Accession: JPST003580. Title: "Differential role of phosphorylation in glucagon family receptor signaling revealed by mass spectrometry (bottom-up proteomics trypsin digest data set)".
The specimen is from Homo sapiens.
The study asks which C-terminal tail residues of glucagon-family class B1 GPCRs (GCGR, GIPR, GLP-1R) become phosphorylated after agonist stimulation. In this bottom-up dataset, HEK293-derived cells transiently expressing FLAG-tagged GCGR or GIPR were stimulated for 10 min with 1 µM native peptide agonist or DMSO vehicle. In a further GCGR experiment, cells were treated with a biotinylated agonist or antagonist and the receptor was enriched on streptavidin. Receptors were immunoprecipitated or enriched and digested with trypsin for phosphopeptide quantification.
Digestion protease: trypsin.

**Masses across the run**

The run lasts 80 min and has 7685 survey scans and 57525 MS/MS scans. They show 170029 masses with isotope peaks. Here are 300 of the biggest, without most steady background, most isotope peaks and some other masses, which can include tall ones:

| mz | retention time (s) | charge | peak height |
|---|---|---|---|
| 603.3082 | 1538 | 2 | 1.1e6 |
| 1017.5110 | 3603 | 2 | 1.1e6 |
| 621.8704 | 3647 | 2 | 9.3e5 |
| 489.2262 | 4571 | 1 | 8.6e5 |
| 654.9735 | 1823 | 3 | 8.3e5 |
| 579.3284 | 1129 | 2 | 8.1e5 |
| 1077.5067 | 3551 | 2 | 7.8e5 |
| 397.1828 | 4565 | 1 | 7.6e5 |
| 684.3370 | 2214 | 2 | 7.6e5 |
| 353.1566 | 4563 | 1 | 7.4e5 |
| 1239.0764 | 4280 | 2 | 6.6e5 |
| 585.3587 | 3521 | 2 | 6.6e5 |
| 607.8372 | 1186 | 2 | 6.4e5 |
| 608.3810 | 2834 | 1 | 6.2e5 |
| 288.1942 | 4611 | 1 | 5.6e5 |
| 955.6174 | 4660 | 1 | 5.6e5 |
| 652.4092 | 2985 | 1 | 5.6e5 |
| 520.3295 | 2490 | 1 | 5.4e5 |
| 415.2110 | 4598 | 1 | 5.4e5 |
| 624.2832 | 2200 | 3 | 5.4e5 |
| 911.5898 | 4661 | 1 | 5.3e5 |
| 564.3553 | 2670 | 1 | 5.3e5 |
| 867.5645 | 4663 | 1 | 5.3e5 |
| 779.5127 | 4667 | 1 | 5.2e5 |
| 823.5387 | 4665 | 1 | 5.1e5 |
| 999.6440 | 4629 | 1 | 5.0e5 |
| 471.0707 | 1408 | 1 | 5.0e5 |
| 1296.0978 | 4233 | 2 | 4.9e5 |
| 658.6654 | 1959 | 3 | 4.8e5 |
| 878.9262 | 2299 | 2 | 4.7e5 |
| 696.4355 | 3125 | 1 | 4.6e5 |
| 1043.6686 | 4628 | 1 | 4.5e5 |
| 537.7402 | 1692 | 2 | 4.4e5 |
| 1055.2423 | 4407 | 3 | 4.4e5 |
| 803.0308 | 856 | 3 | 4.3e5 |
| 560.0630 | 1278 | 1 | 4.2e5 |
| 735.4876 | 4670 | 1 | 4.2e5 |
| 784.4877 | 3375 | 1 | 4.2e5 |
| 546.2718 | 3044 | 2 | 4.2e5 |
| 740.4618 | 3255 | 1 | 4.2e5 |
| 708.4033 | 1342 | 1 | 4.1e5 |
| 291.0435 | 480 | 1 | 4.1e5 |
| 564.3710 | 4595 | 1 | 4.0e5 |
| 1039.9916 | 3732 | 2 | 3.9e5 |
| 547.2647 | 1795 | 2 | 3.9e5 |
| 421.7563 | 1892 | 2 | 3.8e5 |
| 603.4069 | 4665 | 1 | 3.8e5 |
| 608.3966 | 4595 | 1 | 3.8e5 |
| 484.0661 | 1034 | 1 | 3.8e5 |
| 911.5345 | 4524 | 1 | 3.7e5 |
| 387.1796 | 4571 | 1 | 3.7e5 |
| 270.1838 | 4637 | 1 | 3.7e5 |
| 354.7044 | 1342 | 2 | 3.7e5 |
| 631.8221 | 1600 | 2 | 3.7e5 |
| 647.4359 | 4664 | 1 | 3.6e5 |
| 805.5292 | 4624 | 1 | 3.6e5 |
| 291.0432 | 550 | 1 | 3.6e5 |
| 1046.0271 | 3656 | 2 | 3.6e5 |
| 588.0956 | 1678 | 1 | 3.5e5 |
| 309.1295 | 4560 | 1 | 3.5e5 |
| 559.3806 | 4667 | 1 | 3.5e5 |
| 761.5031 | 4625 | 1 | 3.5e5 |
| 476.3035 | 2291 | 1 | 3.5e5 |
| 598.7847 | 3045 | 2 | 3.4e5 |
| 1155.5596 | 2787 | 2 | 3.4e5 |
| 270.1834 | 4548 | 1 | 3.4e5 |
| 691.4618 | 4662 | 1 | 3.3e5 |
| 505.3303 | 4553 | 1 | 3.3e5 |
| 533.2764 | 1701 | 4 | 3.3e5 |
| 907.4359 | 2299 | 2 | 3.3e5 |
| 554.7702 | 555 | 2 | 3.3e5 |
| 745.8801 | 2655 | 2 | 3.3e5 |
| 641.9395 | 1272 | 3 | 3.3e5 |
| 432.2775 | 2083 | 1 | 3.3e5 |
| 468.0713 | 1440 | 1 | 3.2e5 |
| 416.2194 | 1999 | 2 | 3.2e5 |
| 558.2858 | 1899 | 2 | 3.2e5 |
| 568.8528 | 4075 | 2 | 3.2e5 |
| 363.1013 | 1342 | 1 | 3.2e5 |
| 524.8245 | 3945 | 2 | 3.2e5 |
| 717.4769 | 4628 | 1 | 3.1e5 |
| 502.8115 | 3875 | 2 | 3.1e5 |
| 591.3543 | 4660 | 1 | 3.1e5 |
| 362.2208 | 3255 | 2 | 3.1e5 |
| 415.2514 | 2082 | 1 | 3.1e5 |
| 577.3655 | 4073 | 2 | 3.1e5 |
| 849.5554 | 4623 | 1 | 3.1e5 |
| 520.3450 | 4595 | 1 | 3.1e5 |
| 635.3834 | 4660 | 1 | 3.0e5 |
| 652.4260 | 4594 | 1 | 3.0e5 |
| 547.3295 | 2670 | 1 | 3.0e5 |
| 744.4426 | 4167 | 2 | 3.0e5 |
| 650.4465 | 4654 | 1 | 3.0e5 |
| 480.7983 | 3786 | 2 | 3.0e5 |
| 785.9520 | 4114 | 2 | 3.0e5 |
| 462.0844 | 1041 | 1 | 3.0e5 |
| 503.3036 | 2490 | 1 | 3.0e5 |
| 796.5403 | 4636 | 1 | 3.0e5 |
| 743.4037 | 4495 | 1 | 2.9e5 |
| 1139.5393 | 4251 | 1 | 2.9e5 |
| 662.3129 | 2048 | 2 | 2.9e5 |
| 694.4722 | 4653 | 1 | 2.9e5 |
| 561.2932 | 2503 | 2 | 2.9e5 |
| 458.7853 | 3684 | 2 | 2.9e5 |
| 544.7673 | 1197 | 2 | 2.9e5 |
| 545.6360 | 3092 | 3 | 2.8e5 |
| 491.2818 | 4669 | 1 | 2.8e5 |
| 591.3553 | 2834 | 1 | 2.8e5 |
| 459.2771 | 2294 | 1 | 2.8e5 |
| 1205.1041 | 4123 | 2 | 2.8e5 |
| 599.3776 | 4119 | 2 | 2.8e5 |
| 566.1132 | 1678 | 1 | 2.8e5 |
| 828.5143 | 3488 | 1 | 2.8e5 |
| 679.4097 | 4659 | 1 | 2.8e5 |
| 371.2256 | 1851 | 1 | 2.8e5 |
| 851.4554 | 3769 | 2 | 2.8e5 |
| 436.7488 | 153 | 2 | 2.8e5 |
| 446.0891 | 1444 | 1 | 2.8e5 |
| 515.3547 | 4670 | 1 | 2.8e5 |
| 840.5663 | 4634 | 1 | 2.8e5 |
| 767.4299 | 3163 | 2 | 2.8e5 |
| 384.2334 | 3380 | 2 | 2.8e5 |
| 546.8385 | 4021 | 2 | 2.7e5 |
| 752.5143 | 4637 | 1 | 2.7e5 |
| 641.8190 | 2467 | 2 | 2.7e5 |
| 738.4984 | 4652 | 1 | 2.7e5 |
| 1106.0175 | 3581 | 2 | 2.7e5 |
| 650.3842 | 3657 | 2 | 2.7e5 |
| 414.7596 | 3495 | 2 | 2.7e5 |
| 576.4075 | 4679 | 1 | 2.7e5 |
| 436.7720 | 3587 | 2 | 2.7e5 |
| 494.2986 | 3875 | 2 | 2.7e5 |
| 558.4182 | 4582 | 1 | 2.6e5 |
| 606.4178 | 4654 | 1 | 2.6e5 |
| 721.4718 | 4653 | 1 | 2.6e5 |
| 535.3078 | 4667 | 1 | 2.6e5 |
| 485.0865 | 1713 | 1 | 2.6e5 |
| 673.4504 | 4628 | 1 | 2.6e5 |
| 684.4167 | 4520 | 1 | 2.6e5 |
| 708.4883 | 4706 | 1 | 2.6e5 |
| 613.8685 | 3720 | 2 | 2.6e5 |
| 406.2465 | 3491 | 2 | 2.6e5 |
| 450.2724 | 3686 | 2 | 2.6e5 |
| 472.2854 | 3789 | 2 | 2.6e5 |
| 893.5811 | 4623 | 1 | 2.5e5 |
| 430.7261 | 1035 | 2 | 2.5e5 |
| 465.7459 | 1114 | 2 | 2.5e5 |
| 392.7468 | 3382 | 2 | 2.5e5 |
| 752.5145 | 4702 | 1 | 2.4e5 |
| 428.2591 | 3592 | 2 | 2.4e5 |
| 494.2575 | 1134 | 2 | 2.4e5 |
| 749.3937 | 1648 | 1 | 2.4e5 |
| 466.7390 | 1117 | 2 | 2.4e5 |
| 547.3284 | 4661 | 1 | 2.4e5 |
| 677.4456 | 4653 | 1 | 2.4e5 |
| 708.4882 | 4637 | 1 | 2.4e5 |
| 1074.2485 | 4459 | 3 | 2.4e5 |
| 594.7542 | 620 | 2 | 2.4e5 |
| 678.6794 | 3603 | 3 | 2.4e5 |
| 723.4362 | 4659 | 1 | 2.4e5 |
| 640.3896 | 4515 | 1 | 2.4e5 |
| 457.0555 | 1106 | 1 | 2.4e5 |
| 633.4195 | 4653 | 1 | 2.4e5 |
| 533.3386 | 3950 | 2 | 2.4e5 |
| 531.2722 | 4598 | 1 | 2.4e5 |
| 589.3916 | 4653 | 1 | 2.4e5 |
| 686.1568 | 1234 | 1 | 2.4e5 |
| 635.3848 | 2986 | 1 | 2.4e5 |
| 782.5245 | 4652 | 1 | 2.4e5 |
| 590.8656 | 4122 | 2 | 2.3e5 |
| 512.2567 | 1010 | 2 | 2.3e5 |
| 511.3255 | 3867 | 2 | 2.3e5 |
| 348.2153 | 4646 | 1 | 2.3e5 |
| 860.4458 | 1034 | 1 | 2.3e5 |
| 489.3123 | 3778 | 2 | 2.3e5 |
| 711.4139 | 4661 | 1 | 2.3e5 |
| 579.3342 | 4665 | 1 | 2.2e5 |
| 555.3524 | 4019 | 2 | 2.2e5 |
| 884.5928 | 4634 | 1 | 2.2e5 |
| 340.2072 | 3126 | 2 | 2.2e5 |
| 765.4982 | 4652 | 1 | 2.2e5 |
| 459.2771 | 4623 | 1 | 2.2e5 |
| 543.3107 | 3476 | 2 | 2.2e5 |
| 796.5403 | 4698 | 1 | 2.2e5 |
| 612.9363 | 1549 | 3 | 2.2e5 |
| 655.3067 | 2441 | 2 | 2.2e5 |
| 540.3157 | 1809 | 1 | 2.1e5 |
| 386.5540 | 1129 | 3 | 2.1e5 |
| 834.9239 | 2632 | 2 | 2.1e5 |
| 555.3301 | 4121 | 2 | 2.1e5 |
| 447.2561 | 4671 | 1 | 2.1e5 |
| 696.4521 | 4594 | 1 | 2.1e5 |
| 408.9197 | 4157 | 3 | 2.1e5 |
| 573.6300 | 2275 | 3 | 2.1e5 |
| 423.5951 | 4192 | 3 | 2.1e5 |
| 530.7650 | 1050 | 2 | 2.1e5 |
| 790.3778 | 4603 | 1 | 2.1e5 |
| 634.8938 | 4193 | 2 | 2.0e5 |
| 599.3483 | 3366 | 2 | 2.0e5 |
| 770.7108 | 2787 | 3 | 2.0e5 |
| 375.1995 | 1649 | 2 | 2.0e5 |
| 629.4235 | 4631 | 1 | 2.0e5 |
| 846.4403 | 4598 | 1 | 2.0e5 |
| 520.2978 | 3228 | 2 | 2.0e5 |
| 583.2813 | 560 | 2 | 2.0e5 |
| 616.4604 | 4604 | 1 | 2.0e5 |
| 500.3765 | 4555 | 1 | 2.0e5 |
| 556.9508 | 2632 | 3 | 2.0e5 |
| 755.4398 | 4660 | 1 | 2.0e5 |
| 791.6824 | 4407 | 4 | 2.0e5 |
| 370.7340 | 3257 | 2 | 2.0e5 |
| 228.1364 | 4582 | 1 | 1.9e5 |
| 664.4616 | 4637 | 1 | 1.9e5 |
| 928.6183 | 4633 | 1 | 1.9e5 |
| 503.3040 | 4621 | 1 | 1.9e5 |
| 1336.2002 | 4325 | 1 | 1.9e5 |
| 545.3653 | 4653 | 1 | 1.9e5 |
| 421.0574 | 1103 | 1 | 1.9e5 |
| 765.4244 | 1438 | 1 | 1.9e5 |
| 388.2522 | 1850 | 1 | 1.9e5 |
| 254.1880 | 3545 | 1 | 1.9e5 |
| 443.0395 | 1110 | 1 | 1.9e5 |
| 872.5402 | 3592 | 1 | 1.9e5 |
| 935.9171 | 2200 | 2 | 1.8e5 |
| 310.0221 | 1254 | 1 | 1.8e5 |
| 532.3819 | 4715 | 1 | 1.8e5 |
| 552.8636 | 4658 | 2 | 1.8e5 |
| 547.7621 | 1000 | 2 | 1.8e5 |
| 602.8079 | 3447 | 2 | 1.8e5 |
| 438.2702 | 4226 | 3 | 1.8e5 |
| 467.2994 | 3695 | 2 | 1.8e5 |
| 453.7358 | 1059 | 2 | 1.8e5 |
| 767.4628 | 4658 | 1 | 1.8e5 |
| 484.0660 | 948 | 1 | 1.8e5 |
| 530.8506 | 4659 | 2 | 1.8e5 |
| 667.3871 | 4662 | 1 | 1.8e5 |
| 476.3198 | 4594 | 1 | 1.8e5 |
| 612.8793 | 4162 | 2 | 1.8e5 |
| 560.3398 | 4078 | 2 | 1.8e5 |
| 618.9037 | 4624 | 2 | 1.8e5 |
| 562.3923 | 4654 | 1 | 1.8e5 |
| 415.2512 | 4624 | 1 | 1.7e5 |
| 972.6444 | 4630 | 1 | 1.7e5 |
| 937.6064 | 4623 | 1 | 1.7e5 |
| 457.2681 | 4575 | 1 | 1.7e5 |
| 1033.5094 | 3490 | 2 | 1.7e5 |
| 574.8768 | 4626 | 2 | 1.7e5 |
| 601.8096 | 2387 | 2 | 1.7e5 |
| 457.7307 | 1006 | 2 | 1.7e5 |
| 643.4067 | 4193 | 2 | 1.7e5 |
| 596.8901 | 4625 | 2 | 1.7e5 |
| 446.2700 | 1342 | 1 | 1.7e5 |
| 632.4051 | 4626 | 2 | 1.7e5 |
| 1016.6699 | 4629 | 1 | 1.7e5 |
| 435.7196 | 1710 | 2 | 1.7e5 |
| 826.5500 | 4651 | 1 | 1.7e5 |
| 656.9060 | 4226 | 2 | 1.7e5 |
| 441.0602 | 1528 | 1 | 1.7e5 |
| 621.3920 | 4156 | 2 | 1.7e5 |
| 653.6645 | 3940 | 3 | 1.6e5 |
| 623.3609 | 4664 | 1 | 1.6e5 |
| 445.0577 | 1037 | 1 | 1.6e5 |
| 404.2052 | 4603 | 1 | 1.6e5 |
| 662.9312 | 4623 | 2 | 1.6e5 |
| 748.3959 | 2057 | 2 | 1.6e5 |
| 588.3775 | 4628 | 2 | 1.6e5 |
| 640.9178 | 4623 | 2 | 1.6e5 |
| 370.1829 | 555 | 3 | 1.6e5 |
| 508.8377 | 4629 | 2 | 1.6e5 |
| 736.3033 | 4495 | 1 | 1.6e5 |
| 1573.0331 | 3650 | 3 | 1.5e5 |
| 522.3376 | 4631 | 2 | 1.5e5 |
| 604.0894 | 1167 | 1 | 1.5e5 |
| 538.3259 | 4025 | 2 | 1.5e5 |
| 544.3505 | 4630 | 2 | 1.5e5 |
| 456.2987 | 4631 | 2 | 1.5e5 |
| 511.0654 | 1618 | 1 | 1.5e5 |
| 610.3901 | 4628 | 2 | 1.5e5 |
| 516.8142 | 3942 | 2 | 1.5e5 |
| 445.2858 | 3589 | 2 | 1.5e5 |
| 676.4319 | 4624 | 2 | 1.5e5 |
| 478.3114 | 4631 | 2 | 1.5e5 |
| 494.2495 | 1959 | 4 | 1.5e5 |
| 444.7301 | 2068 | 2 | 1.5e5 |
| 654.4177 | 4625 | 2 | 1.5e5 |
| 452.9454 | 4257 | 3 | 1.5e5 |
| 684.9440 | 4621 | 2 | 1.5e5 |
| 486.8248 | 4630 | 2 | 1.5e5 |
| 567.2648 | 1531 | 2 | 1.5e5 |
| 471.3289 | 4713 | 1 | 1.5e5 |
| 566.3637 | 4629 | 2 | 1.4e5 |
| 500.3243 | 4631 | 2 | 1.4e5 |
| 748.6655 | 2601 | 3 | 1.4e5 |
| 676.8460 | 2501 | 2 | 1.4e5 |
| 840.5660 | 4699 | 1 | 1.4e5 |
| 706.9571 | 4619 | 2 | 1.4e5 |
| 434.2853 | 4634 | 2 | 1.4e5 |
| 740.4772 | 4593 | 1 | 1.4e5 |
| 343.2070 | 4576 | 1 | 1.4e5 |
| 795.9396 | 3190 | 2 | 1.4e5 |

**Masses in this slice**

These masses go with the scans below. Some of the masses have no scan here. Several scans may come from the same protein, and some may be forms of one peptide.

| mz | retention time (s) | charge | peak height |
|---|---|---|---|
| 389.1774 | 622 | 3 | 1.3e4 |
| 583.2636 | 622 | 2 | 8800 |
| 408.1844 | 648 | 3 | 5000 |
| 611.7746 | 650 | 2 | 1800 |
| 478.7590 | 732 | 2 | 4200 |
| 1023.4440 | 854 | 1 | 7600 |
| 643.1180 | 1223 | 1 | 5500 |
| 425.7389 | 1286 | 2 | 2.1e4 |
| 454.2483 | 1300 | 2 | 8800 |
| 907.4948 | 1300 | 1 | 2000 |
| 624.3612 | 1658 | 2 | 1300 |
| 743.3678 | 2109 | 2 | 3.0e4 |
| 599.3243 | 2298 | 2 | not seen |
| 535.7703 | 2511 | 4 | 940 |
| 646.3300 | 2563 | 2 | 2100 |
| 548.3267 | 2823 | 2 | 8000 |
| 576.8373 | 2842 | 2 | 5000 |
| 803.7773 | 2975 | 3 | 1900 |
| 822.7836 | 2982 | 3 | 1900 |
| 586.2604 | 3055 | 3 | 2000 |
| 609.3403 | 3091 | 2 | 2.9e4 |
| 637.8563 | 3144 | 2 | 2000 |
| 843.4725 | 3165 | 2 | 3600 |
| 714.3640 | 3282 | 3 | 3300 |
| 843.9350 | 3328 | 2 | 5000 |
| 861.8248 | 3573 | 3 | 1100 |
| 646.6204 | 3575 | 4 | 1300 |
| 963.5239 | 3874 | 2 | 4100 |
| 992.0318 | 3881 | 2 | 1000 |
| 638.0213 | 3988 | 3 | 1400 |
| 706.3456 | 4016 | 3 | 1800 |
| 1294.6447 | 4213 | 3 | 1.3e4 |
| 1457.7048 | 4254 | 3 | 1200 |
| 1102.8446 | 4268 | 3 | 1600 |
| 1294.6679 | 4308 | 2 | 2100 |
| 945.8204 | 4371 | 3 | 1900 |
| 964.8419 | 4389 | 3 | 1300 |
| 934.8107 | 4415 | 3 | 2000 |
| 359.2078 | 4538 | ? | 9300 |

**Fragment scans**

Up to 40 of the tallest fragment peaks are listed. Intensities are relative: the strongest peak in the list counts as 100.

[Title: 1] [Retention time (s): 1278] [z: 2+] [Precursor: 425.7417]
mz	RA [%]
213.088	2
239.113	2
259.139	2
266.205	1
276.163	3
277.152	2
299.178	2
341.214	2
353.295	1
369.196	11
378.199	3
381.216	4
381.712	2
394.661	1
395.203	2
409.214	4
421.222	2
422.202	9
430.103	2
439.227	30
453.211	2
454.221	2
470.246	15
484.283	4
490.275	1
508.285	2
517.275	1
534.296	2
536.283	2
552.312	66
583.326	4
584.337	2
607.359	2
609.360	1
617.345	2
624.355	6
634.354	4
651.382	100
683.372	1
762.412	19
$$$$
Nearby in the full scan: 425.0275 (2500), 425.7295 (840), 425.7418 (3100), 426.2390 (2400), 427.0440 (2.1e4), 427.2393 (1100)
Fragment assignments: {"y2-17": 259.14, "y2": 276.16, "y6-18^2": 381.22, "y6-17^2": 381.71, "y3-18": 421.22, "y3-17": 422.20, "y3": 439.23, "y4-18": 534.30, "y4": 552.31, "y5-17": 634.35, "y5": 651.38, "y6-17": 762.41}
First choice: AQVIYTR (0.99)

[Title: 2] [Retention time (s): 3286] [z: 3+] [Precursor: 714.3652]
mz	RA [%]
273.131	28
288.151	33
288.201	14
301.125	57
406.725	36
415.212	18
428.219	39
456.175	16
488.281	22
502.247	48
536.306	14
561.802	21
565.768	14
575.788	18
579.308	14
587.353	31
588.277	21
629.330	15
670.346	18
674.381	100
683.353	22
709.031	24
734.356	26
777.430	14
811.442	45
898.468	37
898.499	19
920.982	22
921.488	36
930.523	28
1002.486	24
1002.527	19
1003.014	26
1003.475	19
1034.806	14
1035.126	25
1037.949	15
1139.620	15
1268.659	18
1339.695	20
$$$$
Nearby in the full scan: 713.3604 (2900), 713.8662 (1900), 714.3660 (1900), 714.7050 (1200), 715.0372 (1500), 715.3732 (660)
Fragment assignments: {"a2": 273.13, "y2": 288.20, "b2": 301.13, "b8-18^2": 428.22, "y4": 488.28, "y10-17^2": 561.80, "b10^2": 565.77, "y5": 587.35, "b5": 588.28, "y12^2": 670.35, "y6": 674.38, "b6-18": 683.35, "b13^2": 734.36, "y14^2": 777.43, "y7": 811.44, "y8": 898.47, "y17^2": 920.98, "y17^2 isotope": 921.49, "b9": 1002.49, "y18^2": 1002.53, "y10": 1139.62, "y11": 1268.66, "y12": 1339.70}
First choice: HYSLSLTAEQLSHSVAELR (0.99)

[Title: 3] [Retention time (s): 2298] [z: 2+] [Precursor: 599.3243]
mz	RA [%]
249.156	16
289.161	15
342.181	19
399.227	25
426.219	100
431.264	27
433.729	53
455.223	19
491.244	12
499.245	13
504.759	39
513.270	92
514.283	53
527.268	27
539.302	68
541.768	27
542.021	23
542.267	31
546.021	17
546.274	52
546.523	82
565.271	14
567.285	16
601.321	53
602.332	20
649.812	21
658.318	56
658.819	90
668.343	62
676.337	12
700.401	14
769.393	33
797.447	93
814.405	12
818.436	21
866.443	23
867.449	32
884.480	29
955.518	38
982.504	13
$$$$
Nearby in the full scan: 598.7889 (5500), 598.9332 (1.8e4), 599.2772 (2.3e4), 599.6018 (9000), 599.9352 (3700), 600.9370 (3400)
Fragment assignments: {"y7^2": 399.23, "y5": 601.32, "y6": 700.40, "y7": 797.45, "y8-17": 867.45, "y8": 884.48, "y9": 955.52}
First choice: ELASPVSPELR (0.99)

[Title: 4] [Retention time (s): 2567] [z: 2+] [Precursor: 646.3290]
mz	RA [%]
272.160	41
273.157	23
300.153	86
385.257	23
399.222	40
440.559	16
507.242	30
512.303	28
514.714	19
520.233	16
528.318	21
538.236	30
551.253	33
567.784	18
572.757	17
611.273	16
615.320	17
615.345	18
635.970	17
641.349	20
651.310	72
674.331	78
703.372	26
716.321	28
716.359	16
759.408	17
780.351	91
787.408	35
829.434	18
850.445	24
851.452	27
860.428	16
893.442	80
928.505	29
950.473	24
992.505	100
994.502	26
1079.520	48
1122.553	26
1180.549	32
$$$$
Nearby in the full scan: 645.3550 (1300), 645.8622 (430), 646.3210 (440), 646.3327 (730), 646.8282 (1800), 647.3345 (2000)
Fragment assignments: {"a2": 272.16, "b2": 300.15, "b3": 399.22, "b4": 512.30, "b5": 641.35, "y5": 651.31, "y6-64": 716.36, "y6": 780.35, "y7-64": 829.43, "y7": 893.44, "y8-64": 928.51, "y8": 992.51}
First choice: (cam)-IEVIEIM(ox)TDR (0.70)

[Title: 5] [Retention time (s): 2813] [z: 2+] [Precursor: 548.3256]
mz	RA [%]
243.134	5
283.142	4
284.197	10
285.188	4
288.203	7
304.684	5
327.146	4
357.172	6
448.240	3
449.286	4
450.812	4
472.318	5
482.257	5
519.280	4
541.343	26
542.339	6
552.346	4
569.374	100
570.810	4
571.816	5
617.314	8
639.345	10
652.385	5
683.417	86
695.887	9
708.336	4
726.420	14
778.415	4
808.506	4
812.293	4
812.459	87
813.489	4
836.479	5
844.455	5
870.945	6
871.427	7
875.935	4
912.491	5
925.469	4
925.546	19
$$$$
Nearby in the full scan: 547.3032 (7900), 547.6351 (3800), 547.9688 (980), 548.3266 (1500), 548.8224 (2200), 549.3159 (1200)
Fragment assignments: {"int. IE": 243.13, "b3": 284.20, "y5^2": 285.19, "y2": 288.20, "y4": 472.32, "y5-17": 552.35, "y5": 569.37, "y6": 683.42, "y7": 812.46, "y8": 925.55}
First choice: GLIENPALLR (0.99)

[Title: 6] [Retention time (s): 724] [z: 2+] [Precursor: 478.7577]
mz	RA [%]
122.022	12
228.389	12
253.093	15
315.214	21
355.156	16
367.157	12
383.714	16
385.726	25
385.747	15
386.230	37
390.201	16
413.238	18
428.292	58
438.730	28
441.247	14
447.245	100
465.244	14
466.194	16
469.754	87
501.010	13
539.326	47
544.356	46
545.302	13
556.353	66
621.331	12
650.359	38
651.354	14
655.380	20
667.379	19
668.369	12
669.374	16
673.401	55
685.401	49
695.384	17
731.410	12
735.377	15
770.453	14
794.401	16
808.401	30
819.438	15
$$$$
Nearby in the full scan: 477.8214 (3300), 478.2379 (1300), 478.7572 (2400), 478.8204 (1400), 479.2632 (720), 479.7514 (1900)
Fragment assignments: {"y6^2": 385.73, "p-18^2": 469.75, "y4": 544.36, "y5-18": 655.38, "y5": 673.40, "y6": 770.45}
First choice: (cam)-EPEQLRK (0.80); or E(cam)PEQLRK (0.05)
These differ only in where the modification sits.

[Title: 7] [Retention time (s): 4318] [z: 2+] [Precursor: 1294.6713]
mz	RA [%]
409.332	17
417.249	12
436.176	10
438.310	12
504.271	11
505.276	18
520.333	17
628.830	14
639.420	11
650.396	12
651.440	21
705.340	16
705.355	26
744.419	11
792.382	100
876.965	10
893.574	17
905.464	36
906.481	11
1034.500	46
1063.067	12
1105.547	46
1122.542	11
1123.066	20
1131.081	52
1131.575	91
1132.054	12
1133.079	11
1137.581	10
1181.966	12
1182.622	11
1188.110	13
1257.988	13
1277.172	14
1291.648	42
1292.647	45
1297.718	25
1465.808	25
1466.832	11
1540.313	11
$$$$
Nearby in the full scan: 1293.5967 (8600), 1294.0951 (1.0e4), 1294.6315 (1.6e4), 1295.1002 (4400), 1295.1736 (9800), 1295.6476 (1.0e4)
Fragment assignments: {"y3": 417.25, "y4": 504.27, "b6": 651.44, "y6": 705.36, "y7": 792.38, "b8": 893.57, "y8": 905.46, "y9": 1034.50, "y10": 1105.55, "y21^2": 1131.08, "y21^2 isotope": 1131.58, "y12": 1291.65, "y12 isotope": 1292.65, "b12": 1297.72, "b14-18": 1465.81}
First choice: TLLPLLLESSTESVAEISSNSLER (0.90)

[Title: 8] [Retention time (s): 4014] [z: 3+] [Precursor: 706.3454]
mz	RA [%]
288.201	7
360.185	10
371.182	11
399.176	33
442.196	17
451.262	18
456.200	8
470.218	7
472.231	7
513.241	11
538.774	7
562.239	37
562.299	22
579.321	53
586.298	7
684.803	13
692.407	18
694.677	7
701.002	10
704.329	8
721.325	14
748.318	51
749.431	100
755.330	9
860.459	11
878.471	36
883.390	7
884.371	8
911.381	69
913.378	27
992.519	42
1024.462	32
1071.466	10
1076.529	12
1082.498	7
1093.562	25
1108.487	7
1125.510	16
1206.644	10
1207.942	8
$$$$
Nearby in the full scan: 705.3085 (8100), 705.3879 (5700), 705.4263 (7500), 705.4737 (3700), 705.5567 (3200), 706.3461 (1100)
Fragment assignments: {"y10-17^2": 538.77, "a10": 883.39, "b10": 911.38, "b11": 1024.46, "y10-17": 1076.53, "y10": 1093.56, "y11": 1206.64}
First choice: PQLNGGGGDDLGANDELISFK (0.35)

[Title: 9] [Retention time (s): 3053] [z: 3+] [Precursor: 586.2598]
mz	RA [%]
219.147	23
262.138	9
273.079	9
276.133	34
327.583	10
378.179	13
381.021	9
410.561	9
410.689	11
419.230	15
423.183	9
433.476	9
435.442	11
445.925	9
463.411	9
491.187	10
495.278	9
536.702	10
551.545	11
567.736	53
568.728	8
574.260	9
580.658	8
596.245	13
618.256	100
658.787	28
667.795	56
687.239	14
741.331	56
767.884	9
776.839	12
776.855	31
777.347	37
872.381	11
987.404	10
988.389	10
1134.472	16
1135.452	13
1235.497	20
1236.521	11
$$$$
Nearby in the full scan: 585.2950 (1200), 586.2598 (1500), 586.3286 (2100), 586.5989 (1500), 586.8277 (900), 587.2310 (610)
Fragment assignments: {"y2": 262.14, "b3": 276.13, "int. AFVT": 419.23, "y9^2": 567.74, "y10^2": 618.26, "y11-18^2": 658.79, "y11^2": 667.80, "y12^2": 741.33, "y13^2": 776.86, "y7": 872.38, "y8": 987.40, "y9": 1134.47, "y10": 1235.50}
First choice: GFAFVTFDDH(cam)DSVDK (0.50); or GFAFVTFDD(cam)HDSVDK (0.10); or GFAFVTFDDHD(cam)SVDK (0.10)
These differ only in where the modification sits.

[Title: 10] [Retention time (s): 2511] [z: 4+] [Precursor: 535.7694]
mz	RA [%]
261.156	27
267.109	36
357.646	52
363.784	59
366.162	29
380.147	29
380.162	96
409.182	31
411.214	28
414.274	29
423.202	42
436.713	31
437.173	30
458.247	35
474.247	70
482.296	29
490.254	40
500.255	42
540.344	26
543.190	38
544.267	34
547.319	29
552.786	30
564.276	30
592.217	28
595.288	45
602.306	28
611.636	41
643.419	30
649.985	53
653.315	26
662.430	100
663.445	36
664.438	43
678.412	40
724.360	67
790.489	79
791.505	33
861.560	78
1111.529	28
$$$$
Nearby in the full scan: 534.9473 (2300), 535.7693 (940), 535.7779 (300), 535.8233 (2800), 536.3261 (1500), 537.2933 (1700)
Fragment assignments: {"b6^2": 380.16, "a4": 409.18, "b4": 437.17, "y4": 490.25, "y10-17^2": 552.79, "b10^2": 595.29, "y6": 724.36}
First choice: HPDSH(cam)QLFIGNLPHEVDK (0.20); or (cam)-HPDSHQLFIGNLPHEVDK (0.10); or H(cam)PDSHQLFIGNLPHEVDK (0.05); or HGNALWLNEREC(cam)SIQRR isolated at M+1 (0.05)

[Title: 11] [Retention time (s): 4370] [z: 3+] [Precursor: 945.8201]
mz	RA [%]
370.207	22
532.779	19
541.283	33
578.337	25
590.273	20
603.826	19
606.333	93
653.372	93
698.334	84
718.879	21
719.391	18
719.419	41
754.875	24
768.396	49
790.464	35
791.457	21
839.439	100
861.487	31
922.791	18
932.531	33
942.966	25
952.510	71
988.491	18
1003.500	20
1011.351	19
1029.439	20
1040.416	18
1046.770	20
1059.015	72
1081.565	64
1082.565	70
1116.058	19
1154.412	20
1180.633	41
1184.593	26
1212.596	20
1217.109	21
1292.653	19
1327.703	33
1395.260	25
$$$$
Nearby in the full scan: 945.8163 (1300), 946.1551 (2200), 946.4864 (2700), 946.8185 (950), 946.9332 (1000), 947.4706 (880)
Fragment assignments: {"y9-17^2": 532.78, "y9^2": 541.28, "a7": 578.34, "b7": 606.33, "y5": 653.37, "b15^2": 698.33, "b8": 719.42, "b16^2": 754.88, "y6": 768.40, "b9": 790.46, "y7": 839.44, "b10": 861.49, "b11": 932.53, "y8": 952.51, "y19^2": 1059.02, "y9": 1081.57, "y9 isotope": 1082.57, "y10": 1180.63, "y22^2": 1212.60, "b24^2": 1217.11, "y11": 1327.70}
First choice: AVGALGHLAAAC(cam)STDLFVELADHLLDR (0.99)

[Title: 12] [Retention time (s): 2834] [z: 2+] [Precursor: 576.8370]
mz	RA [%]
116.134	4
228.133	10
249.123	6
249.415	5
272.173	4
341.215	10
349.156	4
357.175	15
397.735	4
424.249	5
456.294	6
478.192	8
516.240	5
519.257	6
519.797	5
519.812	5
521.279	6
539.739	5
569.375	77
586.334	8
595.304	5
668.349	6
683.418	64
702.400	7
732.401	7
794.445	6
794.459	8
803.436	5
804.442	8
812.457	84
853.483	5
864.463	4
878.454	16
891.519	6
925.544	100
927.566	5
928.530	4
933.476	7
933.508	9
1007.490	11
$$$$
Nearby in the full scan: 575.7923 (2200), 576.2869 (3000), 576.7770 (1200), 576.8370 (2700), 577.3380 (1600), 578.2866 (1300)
Against scan 5, this peptide measures about 57.02 Da heavier. The peaks in common include that scan's y5, y6, y7 and y8. Shifted by that mass: that scan's b3 to 341.22.
Fragment assignments: {"b2": 228.13, "b3": 341.22, "int. IEN": 357.18, "y7-18^2": 397.74, "y9^2": 519.81, "y5": 569.38, "y6": 683.42, "y7-18": 794.46, "y7": 812.46, "y8": 925.54}
First choice: (cam)-GLIENPALLR (0.85)

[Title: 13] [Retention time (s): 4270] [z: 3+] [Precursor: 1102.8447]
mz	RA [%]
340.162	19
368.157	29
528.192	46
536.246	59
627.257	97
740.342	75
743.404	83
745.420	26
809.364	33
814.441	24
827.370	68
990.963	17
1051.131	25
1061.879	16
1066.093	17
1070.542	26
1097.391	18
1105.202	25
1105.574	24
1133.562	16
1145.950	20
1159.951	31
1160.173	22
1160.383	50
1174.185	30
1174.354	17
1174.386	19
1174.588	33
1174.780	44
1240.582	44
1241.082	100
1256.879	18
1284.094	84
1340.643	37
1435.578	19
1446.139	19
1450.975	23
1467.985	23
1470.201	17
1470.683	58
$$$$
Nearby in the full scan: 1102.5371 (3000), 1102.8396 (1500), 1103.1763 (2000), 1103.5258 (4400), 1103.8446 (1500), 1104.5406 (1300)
Fragment assignments: {"a2": 340.16, "b2": 368.16, "b3": 528.19, "b4": 627.26, "b5": 740.34, "b6-18": 809.36, "b6": 827.37, "y11": 1240.58, "y23^2": 1284.09, "y24^2": 1340.64, "y26^2": 1470.20}
First choice: (cam)-FYC(cam)VLSPEASEDDLNRLDSVAC(cam)DVLFSK (0.40)

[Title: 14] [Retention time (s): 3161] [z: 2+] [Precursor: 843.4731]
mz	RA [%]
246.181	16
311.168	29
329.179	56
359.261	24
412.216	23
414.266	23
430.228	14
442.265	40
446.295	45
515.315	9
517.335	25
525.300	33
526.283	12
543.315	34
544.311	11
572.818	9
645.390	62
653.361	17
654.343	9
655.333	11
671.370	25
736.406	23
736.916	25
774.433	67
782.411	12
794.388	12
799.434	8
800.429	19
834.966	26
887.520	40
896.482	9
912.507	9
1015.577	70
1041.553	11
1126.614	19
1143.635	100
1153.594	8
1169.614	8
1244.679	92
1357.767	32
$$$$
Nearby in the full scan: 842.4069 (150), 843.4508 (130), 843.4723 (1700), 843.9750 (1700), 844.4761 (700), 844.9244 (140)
Fragment assignments: {"y2": 246.18, "b3-18": 311.17, "b3": 329.18, "y3": 359.26, "int. TNLT": 430.23, "b4": 442.27, "y4": 446.30, "a5": 515.32, "y5": 517.34, "b5-18": 525.30, "b5-17": 526.28, "b5": 543.32, "y6": 645.39, "b6-18": 653.36, "b6-17": 654.34, "b6": 671.37, "y13^2": 736.41, "y7": 774.43, "b7-17": 782.41, "b7": 799.43, "p-17^2": 834.97, "y8": 887.52, "b8": 912.51, "y9": 1015.58, "b9": 1041.55, "y10-17": 1126.61, "y10": 1143.64, "b10": 1169.61, "y11": 1244.68, "y12": 1357.77}
First choice: ITNLTQQLEQASIVK (0.99)

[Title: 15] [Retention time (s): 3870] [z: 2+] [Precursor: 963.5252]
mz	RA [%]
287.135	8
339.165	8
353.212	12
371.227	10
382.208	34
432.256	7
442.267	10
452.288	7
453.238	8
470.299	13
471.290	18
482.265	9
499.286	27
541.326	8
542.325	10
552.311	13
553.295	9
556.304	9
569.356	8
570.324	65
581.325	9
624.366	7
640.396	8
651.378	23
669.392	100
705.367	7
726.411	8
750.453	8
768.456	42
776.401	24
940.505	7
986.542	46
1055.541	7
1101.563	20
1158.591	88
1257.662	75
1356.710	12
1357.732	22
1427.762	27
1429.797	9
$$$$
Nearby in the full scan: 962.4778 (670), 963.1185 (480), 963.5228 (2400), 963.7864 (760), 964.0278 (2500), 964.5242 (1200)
Fragment assignments: {"b3": 287.14, "int. SLVA": 371.23, "b4-18": 382.21, "y4": 432.26, "a5": 471.29, "b5-17": 482.27, "b5": 499.29, "a6": 542.33, "b6-18": 552.31, "b6-17": 553.30, "b6": 570.32, "b7-18": 651.38, "b7": 669.39, "y6": 705.37, "b8-18": 750.45, "b8": 768.46, "y7": 776.40, "b10": 940.51, "y9": 986.54, "y10": 1101.56, "y11": 1158.59, "y12": 1257.66, "y13": 1356.71, "y14": 1427.76}
First choice: AQSLVAVVGDPIALC(cam)SIGR (0.99)

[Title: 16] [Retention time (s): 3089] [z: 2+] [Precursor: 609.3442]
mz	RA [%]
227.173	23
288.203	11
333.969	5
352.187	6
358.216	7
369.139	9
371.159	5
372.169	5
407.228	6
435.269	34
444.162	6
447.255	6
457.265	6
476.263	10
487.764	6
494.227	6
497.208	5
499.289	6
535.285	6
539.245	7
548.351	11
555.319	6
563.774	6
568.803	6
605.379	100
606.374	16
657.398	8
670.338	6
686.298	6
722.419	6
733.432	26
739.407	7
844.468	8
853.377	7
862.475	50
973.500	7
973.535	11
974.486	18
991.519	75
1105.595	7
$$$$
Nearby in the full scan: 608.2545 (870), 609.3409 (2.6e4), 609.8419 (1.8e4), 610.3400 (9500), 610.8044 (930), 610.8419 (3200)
Fragment assignments: {"b2": 227.17, "y2": 288.20, "y3": 435.27, "y4": 548.35, "y5": 605.38, "b6": 670.34, "y6": 733.43, "y7-18": 844.47, "y7": 862.48, "y8-18": 973.50, "y8-17": 974.49, "y8": 991.52}
First choice: LLEEQGIFLR (0.99)

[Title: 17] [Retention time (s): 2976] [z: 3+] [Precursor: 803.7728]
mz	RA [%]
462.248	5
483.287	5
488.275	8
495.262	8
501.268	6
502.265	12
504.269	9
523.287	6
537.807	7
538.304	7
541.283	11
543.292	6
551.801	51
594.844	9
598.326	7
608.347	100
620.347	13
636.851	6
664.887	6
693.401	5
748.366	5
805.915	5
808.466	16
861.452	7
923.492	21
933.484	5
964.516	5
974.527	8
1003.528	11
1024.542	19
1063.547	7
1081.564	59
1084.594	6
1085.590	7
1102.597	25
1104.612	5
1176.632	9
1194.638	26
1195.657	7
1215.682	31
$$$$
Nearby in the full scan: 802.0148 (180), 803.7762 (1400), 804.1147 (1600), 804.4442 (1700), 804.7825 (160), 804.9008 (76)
Fragment assignments: {"y8^2": 462.25, "b5": 483.29, "b10^2": 502.27, "y10^2": 541.28, "b11-17^2": 543.29, "b11^2": 551.80, "y5": 608.35, "b6": 620.35, "b13^2": 664.89, "b14^2": 693.40, "y7": 808.47, "y8": 923.49, "b10": 1003.53, "y9": 1024.54, "y10-18": 1063.55, "y10": 1081.56, "y20^2": 1084.59, "b11": 1102.60, "y22^2": 1176.63, "y11": 1194.64, "b12": 1215.68}
First choice: GLAIQHPGTQVLIGTDSIPNLHK (0.99)

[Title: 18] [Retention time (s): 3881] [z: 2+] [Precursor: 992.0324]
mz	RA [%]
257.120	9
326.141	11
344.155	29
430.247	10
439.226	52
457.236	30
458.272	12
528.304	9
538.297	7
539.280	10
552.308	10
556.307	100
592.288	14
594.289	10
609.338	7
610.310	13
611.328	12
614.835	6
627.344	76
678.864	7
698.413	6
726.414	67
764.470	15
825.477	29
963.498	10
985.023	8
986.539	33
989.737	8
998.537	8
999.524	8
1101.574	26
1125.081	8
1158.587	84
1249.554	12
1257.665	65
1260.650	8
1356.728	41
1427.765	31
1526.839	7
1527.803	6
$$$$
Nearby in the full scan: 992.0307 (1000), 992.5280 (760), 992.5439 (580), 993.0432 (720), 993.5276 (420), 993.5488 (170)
Compared with scan 15, this peptide measures about 57.01 Da heavier. The peaks in common include that scan's y9, y10, y11, y12, y13 and y14. Shifted by that mass: scan 15's b3 to 344.16, b5 to 556.31, b6 to 627.34, b7 to 726.41, b8 to 825.48.
Fragment assignments: {"b2": 257.12, "b3-18": 326.14, "b3": 344.16, "b4-18": 439.23, "b4": 457.24, "b5-18": 538.30, "b5-17": 539.28, "b5": 556.31, "y5": 592.29, "b6-18": 609.34, "b6-17": 610.31, "b6": 627.34, "y13^2": 678.86, "a7": 698.41, "b7": 726.41, "b8": 825.48, "y9": 986.54, "y10": 1101.57, "y11": 1158.59, "y12": 1257.67, "y13": 1356.73, "y14": 1427.77, "y15": 1526.84}
First choice: (cam)-AQSLVAVVGDPIALC(cam)SIGR (0.55)

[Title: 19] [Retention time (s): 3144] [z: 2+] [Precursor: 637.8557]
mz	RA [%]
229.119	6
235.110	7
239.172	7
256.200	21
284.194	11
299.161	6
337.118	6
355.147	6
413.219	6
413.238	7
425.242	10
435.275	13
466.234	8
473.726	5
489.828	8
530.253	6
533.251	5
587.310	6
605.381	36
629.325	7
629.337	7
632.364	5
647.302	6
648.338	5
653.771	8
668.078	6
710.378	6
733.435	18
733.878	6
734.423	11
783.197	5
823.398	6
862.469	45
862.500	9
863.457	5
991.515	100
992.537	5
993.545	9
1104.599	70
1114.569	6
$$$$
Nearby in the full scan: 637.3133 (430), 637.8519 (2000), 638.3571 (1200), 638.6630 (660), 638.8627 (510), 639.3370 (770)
Compared with scan 16, the neutral mass is about 57.02 Da heavier. Recurring here: scan 16's y3, y5, y6, y7 and y8. Moved by the same mass: scan 16's b2 to 284.19.
Fragment assignments: {"a2": 256.20, "b2": 284.19, "b3": 413.24, "y3": 435.28, "y5": 605.38, "p-17^2": 629.34, "y6": 733.44, "y7": 862.47, "y8": 991.52, "y9": 1104.60}
First choice: (cam)-LLEEQGIFLR (0.85)

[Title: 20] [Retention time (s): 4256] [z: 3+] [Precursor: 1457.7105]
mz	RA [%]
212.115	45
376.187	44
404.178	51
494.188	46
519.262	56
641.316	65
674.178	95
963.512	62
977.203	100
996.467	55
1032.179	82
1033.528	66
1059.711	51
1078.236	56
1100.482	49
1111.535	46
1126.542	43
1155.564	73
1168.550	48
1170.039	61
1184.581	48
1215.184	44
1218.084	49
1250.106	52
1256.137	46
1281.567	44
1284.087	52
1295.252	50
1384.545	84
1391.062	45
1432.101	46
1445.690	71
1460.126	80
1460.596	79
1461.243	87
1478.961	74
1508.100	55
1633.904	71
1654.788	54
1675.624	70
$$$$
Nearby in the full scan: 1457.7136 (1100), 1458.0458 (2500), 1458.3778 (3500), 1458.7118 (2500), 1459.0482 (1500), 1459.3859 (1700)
Fragment assignments: {"b4": 404.18, "y8": 963.51, "b20^2": 1168.55, "b21^2": 1218.08}
First choice: TSSQVTFPIDFFEHNQQLTDVEFGGNDLLQVYNAQQIK (0.60)

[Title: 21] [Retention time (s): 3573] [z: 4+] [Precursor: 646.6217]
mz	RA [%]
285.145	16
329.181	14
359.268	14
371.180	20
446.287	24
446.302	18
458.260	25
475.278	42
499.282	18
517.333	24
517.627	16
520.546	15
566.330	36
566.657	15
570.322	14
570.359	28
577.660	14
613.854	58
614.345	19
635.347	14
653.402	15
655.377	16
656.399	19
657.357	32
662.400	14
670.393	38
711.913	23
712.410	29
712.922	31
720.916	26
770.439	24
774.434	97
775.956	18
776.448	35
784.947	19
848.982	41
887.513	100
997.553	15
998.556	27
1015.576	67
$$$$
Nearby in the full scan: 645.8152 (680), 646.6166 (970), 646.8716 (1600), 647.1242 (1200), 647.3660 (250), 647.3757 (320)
Compared with scan 14, this peptide measures about 897.53 Da heavier. Recurring here: that scan's y3, y4, y5, y7, y8 and y9.
Fragment assignments: {"b5-17^2": 285.15, "b6^2": 329.18, "y3": 359.27, "y4": 446.30, "b4": 458.26, "y9-18^2": 499.28, "y5": 517.33, "b15^3": 566.33, "b11^2": 613.85, "y11-17^2": 614.35, "b6": 657.36, "b12^2": 670.39, "b13-18^2": 711.91, "b13-17^2": 712.41, "b13^2": 720.92, "b7": 770.44, "y7": 774.43, "b14-18^2": 775.96, "b14-17^2": 776.45, "b14^2": 784.95, "b15^2": 848.98, "y8": 887.51, "y9-18": 997.55, "y9-17": 998.56, "y9": 1015.58}
First choice: SLKEQAIKITNLTQQLEQASIVK (0.99)

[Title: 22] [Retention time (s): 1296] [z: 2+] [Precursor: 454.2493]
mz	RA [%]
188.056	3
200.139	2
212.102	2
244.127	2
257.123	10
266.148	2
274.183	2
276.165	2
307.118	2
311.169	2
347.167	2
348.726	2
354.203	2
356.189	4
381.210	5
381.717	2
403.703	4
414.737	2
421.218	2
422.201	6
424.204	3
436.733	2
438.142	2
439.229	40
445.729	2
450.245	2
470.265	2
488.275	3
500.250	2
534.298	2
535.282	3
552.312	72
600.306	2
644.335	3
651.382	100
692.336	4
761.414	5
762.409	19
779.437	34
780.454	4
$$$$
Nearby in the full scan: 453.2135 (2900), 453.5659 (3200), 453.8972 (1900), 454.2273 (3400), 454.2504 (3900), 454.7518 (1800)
Compared with scan 1, the neutral mass is about 57.02 Da heavier. Recurring here: scan 1's y2, y3, y4 and y5.
Fragment assignments: {"b2": 257.12, "y2": 276.17, "b3": 356.19, "y3-18": 421.22, "y3-17": 422.20, "y3": 439.23, "y4-18": 534.30, "y4-17": 535.28, "y4": 552.31, "y5": 651.38, "y6-17": 762.41, "y6": 779.44}
First choice: (cam)-AQVIYTR (0.90)

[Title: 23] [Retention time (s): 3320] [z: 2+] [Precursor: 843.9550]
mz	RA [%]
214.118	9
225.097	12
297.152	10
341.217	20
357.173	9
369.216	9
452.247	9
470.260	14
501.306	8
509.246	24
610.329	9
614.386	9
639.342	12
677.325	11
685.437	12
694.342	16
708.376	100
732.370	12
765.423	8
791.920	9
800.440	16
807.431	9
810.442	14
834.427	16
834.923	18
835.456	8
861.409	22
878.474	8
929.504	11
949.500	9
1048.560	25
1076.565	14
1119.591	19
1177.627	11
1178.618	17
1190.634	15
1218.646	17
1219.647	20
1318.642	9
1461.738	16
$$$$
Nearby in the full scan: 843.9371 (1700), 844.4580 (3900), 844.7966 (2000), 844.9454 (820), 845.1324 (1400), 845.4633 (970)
Fragment assignments: {"int. PQA": 297.15, "a4": 341.22, "b4": 369.22, "y5": 501.31, "y6": 614.39, "b7": 639.34, "y14^2": 708.38, "y8": 800.44, "p-17^2": 835.46, "y9-18": 929.50, "y10": 1048.56, "y11": 1119.59, "y12": 1190.63}
First choice: ASLPQAATFGELSGPLK (0.99)

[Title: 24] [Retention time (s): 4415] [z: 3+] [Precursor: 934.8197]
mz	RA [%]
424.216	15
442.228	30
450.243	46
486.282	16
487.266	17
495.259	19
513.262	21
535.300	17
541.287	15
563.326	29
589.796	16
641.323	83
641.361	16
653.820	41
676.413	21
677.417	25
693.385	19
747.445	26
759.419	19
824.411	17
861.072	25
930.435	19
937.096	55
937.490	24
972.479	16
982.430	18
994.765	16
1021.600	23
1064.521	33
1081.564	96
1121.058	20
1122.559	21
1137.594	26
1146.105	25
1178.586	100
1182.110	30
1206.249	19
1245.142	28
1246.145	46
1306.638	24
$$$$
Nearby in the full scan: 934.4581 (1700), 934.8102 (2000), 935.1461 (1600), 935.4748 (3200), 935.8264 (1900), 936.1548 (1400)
Fragment assignments: {"b5-18": 424.22, "b5": 442.23, "y3": 450.24, "b6-18": 495.26, "b6": 513.26, "y4": 563.33, "b7": 641.32, "y5": 676.41, "y6": 747.45, "y18^2": 1081.56, "y22^2": 1245.14}
First choice: EALGAAQPDSLKPYAEDIWALLFQR (0.90)

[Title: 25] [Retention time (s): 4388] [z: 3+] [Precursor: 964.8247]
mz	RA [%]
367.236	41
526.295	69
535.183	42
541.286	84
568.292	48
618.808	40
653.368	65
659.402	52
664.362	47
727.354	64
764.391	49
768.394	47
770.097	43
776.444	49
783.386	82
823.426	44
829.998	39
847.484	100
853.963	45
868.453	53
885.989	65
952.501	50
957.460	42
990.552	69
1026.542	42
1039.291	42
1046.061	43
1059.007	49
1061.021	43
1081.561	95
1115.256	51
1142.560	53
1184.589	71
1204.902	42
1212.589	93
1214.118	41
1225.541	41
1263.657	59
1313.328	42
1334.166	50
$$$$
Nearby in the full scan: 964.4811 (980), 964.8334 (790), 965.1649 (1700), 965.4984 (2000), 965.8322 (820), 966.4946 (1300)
Fragment assignments: {"b6": 526.30, "y9^2": 541.29, "b13^2": 618.81, "y5": 653.37, "y11^2": 664.36, "y6": 768.39, "b8": 776.44, "b16^2": 783.39, "b9": 847.48, "y8": 952.50, "y19^2": 1059.01, "y9": 1081.56, "y22^2": 1212.59}
First choice: (cam)-AVGALGHLAAAC(cam)STDLFVELADHLLDR (0.15); or AVGALGH(cam)LAAAC(cam)STDLFVELADHLLDR (0.10)
These differ only in where the modification sits.

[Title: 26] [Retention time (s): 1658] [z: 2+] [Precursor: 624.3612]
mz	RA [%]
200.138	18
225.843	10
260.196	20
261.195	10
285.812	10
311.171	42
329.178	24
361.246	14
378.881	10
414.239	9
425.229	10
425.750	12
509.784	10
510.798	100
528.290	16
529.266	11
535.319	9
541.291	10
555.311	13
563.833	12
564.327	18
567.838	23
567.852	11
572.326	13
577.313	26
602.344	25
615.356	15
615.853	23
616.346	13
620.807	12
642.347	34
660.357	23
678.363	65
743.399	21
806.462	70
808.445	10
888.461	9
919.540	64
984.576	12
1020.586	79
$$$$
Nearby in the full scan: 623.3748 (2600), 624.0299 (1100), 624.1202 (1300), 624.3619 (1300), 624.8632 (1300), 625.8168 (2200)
Fragment assignments: {"a2": 200.14, "y2": 260.20, "b3-18": 311.17, "b3": 329.18, "y3": 361.25, "b4-17": 425.23, "y9^2": 510.80, "y5": 577.31, "p-18^2": 615.36, "p-17^2": 615.85, "y6-18": 660.36, "y6": 678.36, "y7": 806.46, "y8": 919.54, "y9": 1020.59}
First choice: NLTIKTESTLK (0.99)

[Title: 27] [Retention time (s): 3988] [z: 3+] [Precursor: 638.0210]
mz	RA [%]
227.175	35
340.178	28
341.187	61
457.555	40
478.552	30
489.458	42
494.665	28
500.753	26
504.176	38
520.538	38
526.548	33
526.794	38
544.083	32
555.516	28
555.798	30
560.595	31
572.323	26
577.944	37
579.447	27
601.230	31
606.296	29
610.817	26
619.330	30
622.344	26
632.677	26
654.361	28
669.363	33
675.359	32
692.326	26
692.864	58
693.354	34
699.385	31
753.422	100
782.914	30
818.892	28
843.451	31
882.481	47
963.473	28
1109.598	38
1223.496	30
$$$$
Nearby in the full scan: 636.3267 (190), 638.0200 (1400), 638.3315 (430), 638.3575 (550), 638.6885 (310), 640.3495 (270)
Fragment assignments: {"b2": 227.18, "y2": 341.19, "y10-17^2": 610.82, "y10^2": 619.33, "y5": 654.36, "y11^2": 692.86, "y6": 753.42, "y14^2": 843.45, "y9": 1109.60}
First choice: LLTSLFQDLQVEALH(cam)K (0.40)

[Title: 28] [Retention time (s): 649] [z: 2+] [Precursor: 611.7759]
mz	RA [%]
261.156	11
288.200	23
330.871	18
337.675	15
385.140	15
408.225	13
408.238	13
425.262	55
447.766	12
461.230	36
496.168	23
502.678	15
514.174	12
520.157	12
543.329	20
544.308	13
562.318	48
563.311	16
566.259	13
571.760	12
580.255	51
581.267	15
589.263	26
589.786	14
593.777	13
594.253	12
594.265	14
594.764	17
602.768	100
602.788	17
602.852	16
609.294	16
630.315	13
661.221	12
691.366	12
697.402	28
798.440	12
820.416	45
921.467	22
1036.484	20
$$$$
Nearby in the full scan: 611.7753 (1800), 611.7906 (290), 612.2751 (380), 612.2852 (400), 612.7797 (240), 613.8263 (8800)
Fragment assignments: {"y2": 288.20, "y5-17^2": 337.68, "b3-18": 385.14, "y3-17": 408.24, "y3": 425.26, "y7^2": 461.23, "b4-18": 514.17, "y4-18": 544.31, "y4": 562.32, "p-18^2": 602.77, "b5": 661.22, "y5": 691.37, "y6": 820.42, "y7": 921.47, "y8": 1036.48}
First choice: (cam)-EDTEEHHLR (0.85); or E(cam)DTEEHHLR (0.05)
These differ only in where the modification sits.

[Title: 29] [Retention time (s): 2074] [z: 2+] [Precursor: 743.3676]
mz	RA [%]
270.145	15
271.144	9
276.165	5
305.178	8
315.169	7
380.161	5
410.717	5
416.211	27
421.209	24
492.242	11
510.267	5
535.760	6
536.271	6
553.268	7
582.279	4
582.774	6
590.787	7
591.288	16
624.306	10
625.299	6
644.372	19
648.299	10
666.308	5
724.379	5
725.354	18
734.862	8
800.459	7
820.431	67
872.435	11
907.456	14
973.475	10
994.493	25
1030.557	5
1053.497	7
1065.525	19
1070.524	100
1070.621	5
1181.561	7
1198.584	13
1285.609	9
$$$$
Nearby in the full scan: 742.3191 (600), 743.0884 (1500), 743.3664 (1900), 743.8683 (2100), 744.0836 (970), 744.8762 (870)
Fragment assignments: {"b3-18": 270.15, "b4": 416.21, "int. TFTA": 421.21, "y9^2": 535.76, "y4": 553.27, "y10-18^2": 590.79, "y10-17^2": 591.29, "y5": 624.31, "y6": 725.35, "p-17^2": 734.86, "y7": 872.44, "y8": 973.48, "y9-17": 1053.50, "y9": 1070.52, "y10-17": 1181.56, "y10": 1198.58}
First choice: TSVQPTFTASQYR (0.99)

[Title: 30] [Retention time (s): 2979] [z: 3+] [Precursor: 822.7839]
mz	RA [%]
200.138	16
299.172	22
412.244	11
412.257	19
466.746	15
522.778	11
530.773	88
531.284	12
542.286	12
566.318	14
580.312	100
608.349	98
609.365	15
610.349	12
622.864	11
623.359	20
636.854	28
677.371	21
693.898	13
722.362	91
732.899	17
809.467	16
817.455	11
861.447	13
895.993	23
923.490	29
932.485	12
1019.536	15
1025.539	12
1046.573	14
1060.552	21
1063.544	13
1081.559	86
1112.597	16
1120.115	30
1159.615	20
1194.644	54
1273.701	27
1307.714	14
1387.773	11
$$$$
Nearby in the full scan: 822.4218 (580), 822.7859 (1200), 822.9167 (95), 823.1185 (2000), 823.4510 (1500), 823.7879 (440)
Compared with scan 17, the neutral mass is about 57.03 Da heavier. Shared peaks include that scan's y5, y8, y10 and y11. Shifted by that mass, divided by the ion's charge: that scan's b6 to 677.37, b10 to 1060.55, b10^2 to 530.77, b11 to 1159.62, b11^2 to 580.31.
Fragment assignments: {"a2": 200.14, "b3": 299.17, "b4": 412.26, "b9^2": 466.75, "b10^2": 530.77, "b11^2": 580.31, "y5": 608.35, "b12^2": 636.85, "b6": 677.37, "y8": 923.49, "b9": 932.49, "y19-17^2": 1019.54, "b10": 1060.55, "y10-18": 1063.54, "y10": 1081.56, "y21^2": 1120.12, "b11": 1159.62, "y11": 1194.64, "y12": 1307.71}
First choice: (cam)-GLAIQHPGTQVLIGTDSIPNLHK (0.70)

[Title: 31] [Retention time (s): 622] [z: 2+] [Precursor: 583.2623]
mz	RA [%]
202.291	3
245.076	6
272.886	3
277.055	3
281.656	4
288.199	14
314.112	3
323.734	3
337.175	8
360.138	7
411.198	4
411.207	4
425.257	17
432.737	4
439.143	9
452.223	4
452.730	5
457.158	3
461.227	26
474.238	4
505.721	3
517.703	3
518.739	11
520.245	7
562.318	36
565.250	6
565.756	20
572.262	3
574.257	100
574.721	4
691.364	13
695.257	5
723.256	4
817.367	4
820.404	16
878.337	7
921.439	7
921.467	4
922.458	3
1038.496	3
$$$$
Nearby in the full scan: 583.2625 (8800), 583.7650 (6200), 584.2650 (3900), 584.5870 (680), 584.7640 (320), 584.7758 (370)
Relative to scan 28, this peptide measures about 57.03 Da lighter. The peaks in common include scan 28's y2, y3, y4, y5, y6, y7 and y7^2.
Fragment assignments: {"b2": 245.08, "y2": 288.20, "y5-18^2": 337.18, "int. TEE": 360.14, "y3": 425.26, "y7-18^2": 452.22, "b4-18": 457.16, "y7^2": 461.23, "y8^2": 518.74, "y4": 562.32, "p-18^2": 574.26, "y5": 691.36, "b6-18": 723.26, "y6": 820.40, "b7": 878.34, "y7": 921.47}
First choice: EDTEEHHLR (0.99)

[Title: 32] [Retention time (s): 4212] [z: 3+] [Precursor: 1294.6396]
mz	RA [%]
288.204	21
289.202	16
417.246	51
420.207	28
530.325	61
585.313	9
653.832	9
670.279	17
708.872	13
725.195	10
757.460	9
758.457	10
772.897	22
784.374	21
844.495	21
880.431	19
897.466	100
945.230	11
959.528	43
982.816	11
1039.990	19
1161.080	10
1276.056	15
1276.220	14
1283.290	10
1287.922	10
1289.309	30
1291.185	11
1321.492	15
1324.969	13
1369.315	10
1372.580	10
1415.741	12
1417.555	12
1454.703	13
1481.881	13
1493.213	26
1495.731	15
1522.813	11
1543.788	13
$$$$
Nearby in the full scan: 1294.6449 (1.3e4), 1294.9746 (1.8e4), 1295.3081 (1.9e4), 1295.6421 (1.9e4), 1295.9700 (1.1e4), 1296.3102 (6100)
Fragment assignments: {"y2": 288.20, "y3": 417.25, "y4": 530.33, "y6": 757.46, "b7": 784.37, "y7": 844.50, "b8-17": 880.43, "b8": 897.47, "y12": 1415.74, "y25^2": 1493.21, "y13": 1543.79}
First choice: ILDVNDNIPYMEQSSYTIEIQENTLNSNLLEIR (0.90)

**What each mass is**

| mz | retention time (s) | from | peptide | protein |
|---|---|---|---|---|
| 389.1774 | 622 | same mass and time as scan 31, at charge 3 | EDTEEHHLR | HNRNPA1 (or a close relative) |
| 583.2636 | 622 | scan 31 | EDTEEHHLR | HNRNPA1 (or a close relative) |
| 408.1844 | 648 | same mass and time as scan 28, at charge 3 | (cam)-EDTEEHHLR (site uncertain) | HNRNPA1 (or a close relative) |
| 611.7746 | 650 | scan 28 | (cam)-EDTEEHHLR (site uncertain) | HNRNPA1 (or a close relative) |
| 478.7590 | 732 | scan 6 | (cam)-EPEQLRK (site uncertain) | HNRNPA1 (or a close relative) |
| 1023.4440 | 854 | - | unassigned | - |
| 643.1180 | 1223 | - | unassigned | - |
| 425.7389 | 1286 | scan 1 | AQVIYTR | RPS25 |
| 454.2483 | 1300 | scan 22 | (cam)-AQVIYTR | RPS25 |
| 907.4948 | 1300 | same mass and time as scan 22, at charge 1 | (cam)-AQVIYTR | RPS25 |
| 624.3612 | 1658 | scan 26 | NLTIKTESTLK | FABP5 (or a close relative) |
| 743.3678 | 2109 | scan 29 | TSVQPTFTASQYR | UBR4 |
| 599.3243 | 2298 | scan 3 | ELASPVSPELR | UBR4 |
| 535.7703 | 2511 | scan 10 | HPDSH(cam)QLFIGNLPHEVDK (only a guess) | G3BP1, if the peptide is right |
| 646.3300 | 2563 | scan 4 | (cam)-IEVIEIM(ox)TDR (uncertain) | HNRNPA1 (or a close relative), if the peptide is right |
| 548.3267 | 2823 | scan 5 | GLIENPALLR | NDUFB4 |
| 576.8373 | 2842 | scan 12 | (cam)-GLIENPALLR | NDUFB4 |
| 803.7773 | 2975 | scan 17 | GLAIQHPGTQVLIGTDSIPNLHK | UBR4 |
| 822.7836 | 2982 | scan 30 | (cam)-GLAIQHPGTQVLIGTDSIPNLHK (uncertain) | UBR4, if the peptide is right |
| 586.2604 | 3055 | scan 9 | GFAFVTFDDH(cam)DSVDK (uncertain) | HNRNPA1 (or a close relative), if the peptide is right |
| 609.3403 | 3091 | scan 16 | LLEEQGIFLR | UBR4 |
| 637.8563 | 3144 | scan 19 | (cam)-LLEEQGIFLR | UBR4 |
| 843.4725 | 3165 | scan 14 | ITNLTQQLEQASIVK | DSP |
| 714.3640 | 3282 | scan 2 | HYSLSLTAEQLSHSVAELR | GSE1 |
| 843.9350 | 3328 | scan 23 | ASLPQAATFGELSGPLK | GSE1 |
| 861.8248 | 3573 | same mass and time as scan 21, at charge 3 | SLKEQAIKITNLTQQLEQASIVK | DSP |
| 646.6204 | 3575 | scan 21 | SLKEQAIKITNLTQQLEQASIVK | DSP |
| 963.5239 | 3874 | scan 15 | AQSLVAVVGDPIALC(cam)SIGR | HELZ |
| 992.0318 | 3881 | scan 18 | (cam)-AQSLVAVVGDPIALC(cam)SIGR (uncertain) | HELZ, if the peptide is right |
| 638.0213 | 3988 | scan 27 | LLTSLFQDLQVEALH(cam)K (only a guess) | UBR4, if the peptide is right |
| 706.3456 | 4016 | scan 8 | PQLNGGGGDDLGANDELISFK (only a guess) | - |
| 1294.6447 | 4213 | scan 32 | ILDVNDNIPYMEQSSYTIEIQENTLNSNLLEIR | DSG1, a contaminant |
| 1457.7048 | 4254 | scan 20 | TSSQVTFPIDFFEHNQQLTDVEFGGNDLLQVYNAQQIK (uncertain) | UBR4, if the peptide is right |
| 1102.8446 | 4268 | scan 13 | (cam)-FYC(cam)VLSPEASEDDLNRLDSVAC(cam)DVLFSK (only a guess) | UBR4, if the peptide is right |
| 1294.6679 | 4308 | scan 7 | TLLPLLLESSTESVAEISSNSLER | UBR4 |
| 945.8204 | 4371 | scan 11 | AVGALGHLAAAC(cam)STDLFVELADHLLDR | CAND2 |
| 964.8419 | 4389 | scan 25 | (cam)-AVGALGHLAAAC(cam)STDLFVELADHLLDR (only a guess) | CAND2, if the peptide is right |
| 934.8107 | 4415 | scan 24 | EALGAAQPDSLKPYAEDIWALLFQR | CAND2 |
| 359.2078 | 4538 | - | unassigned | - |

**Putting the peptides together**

- Scans 2 and 23: 2 peptides of Genetic suppressor element 1 (GSE1, Q14687). These scans cover residues 691-707 and 1158-1176 of its 1217 residues.
- Scans 3, 7, 16, 17, 19 and 29: 5 peptides of E3 ubiquitin-protein ligase UBR4 (UBR4, Q5T4S7). These scans cover residues 175-185, 1313-1336, 3243-3252, 3845-3857 and 4728-4750 of its 5183 residues. Scans 13, 20, 27 and 30 may belong here too.
- Scans 6, 28 and 31: 2 peptides of Heterogeneous nuclear ribonucleoprotein A1 (HNRNPA1, P09651). These scans cover residues 9-15 and 114-122 of its 372 residues. Each could also come from a close relative. Scans 4 and 9 may belong here too.
- Scans 11 and 24: 2 peptides of Cullin-associated NEDD8-dissociated protein 2 (CAND2, O75155). These scans cover residues 195-221 and 920-944 of its 1236 residues. Scan 25 may belong here too.
- Scans 14 and 21: 2 peptides of Desmoplakin (DSP, P15924). These scans cover residues 1604-1626 of its 2871 residues.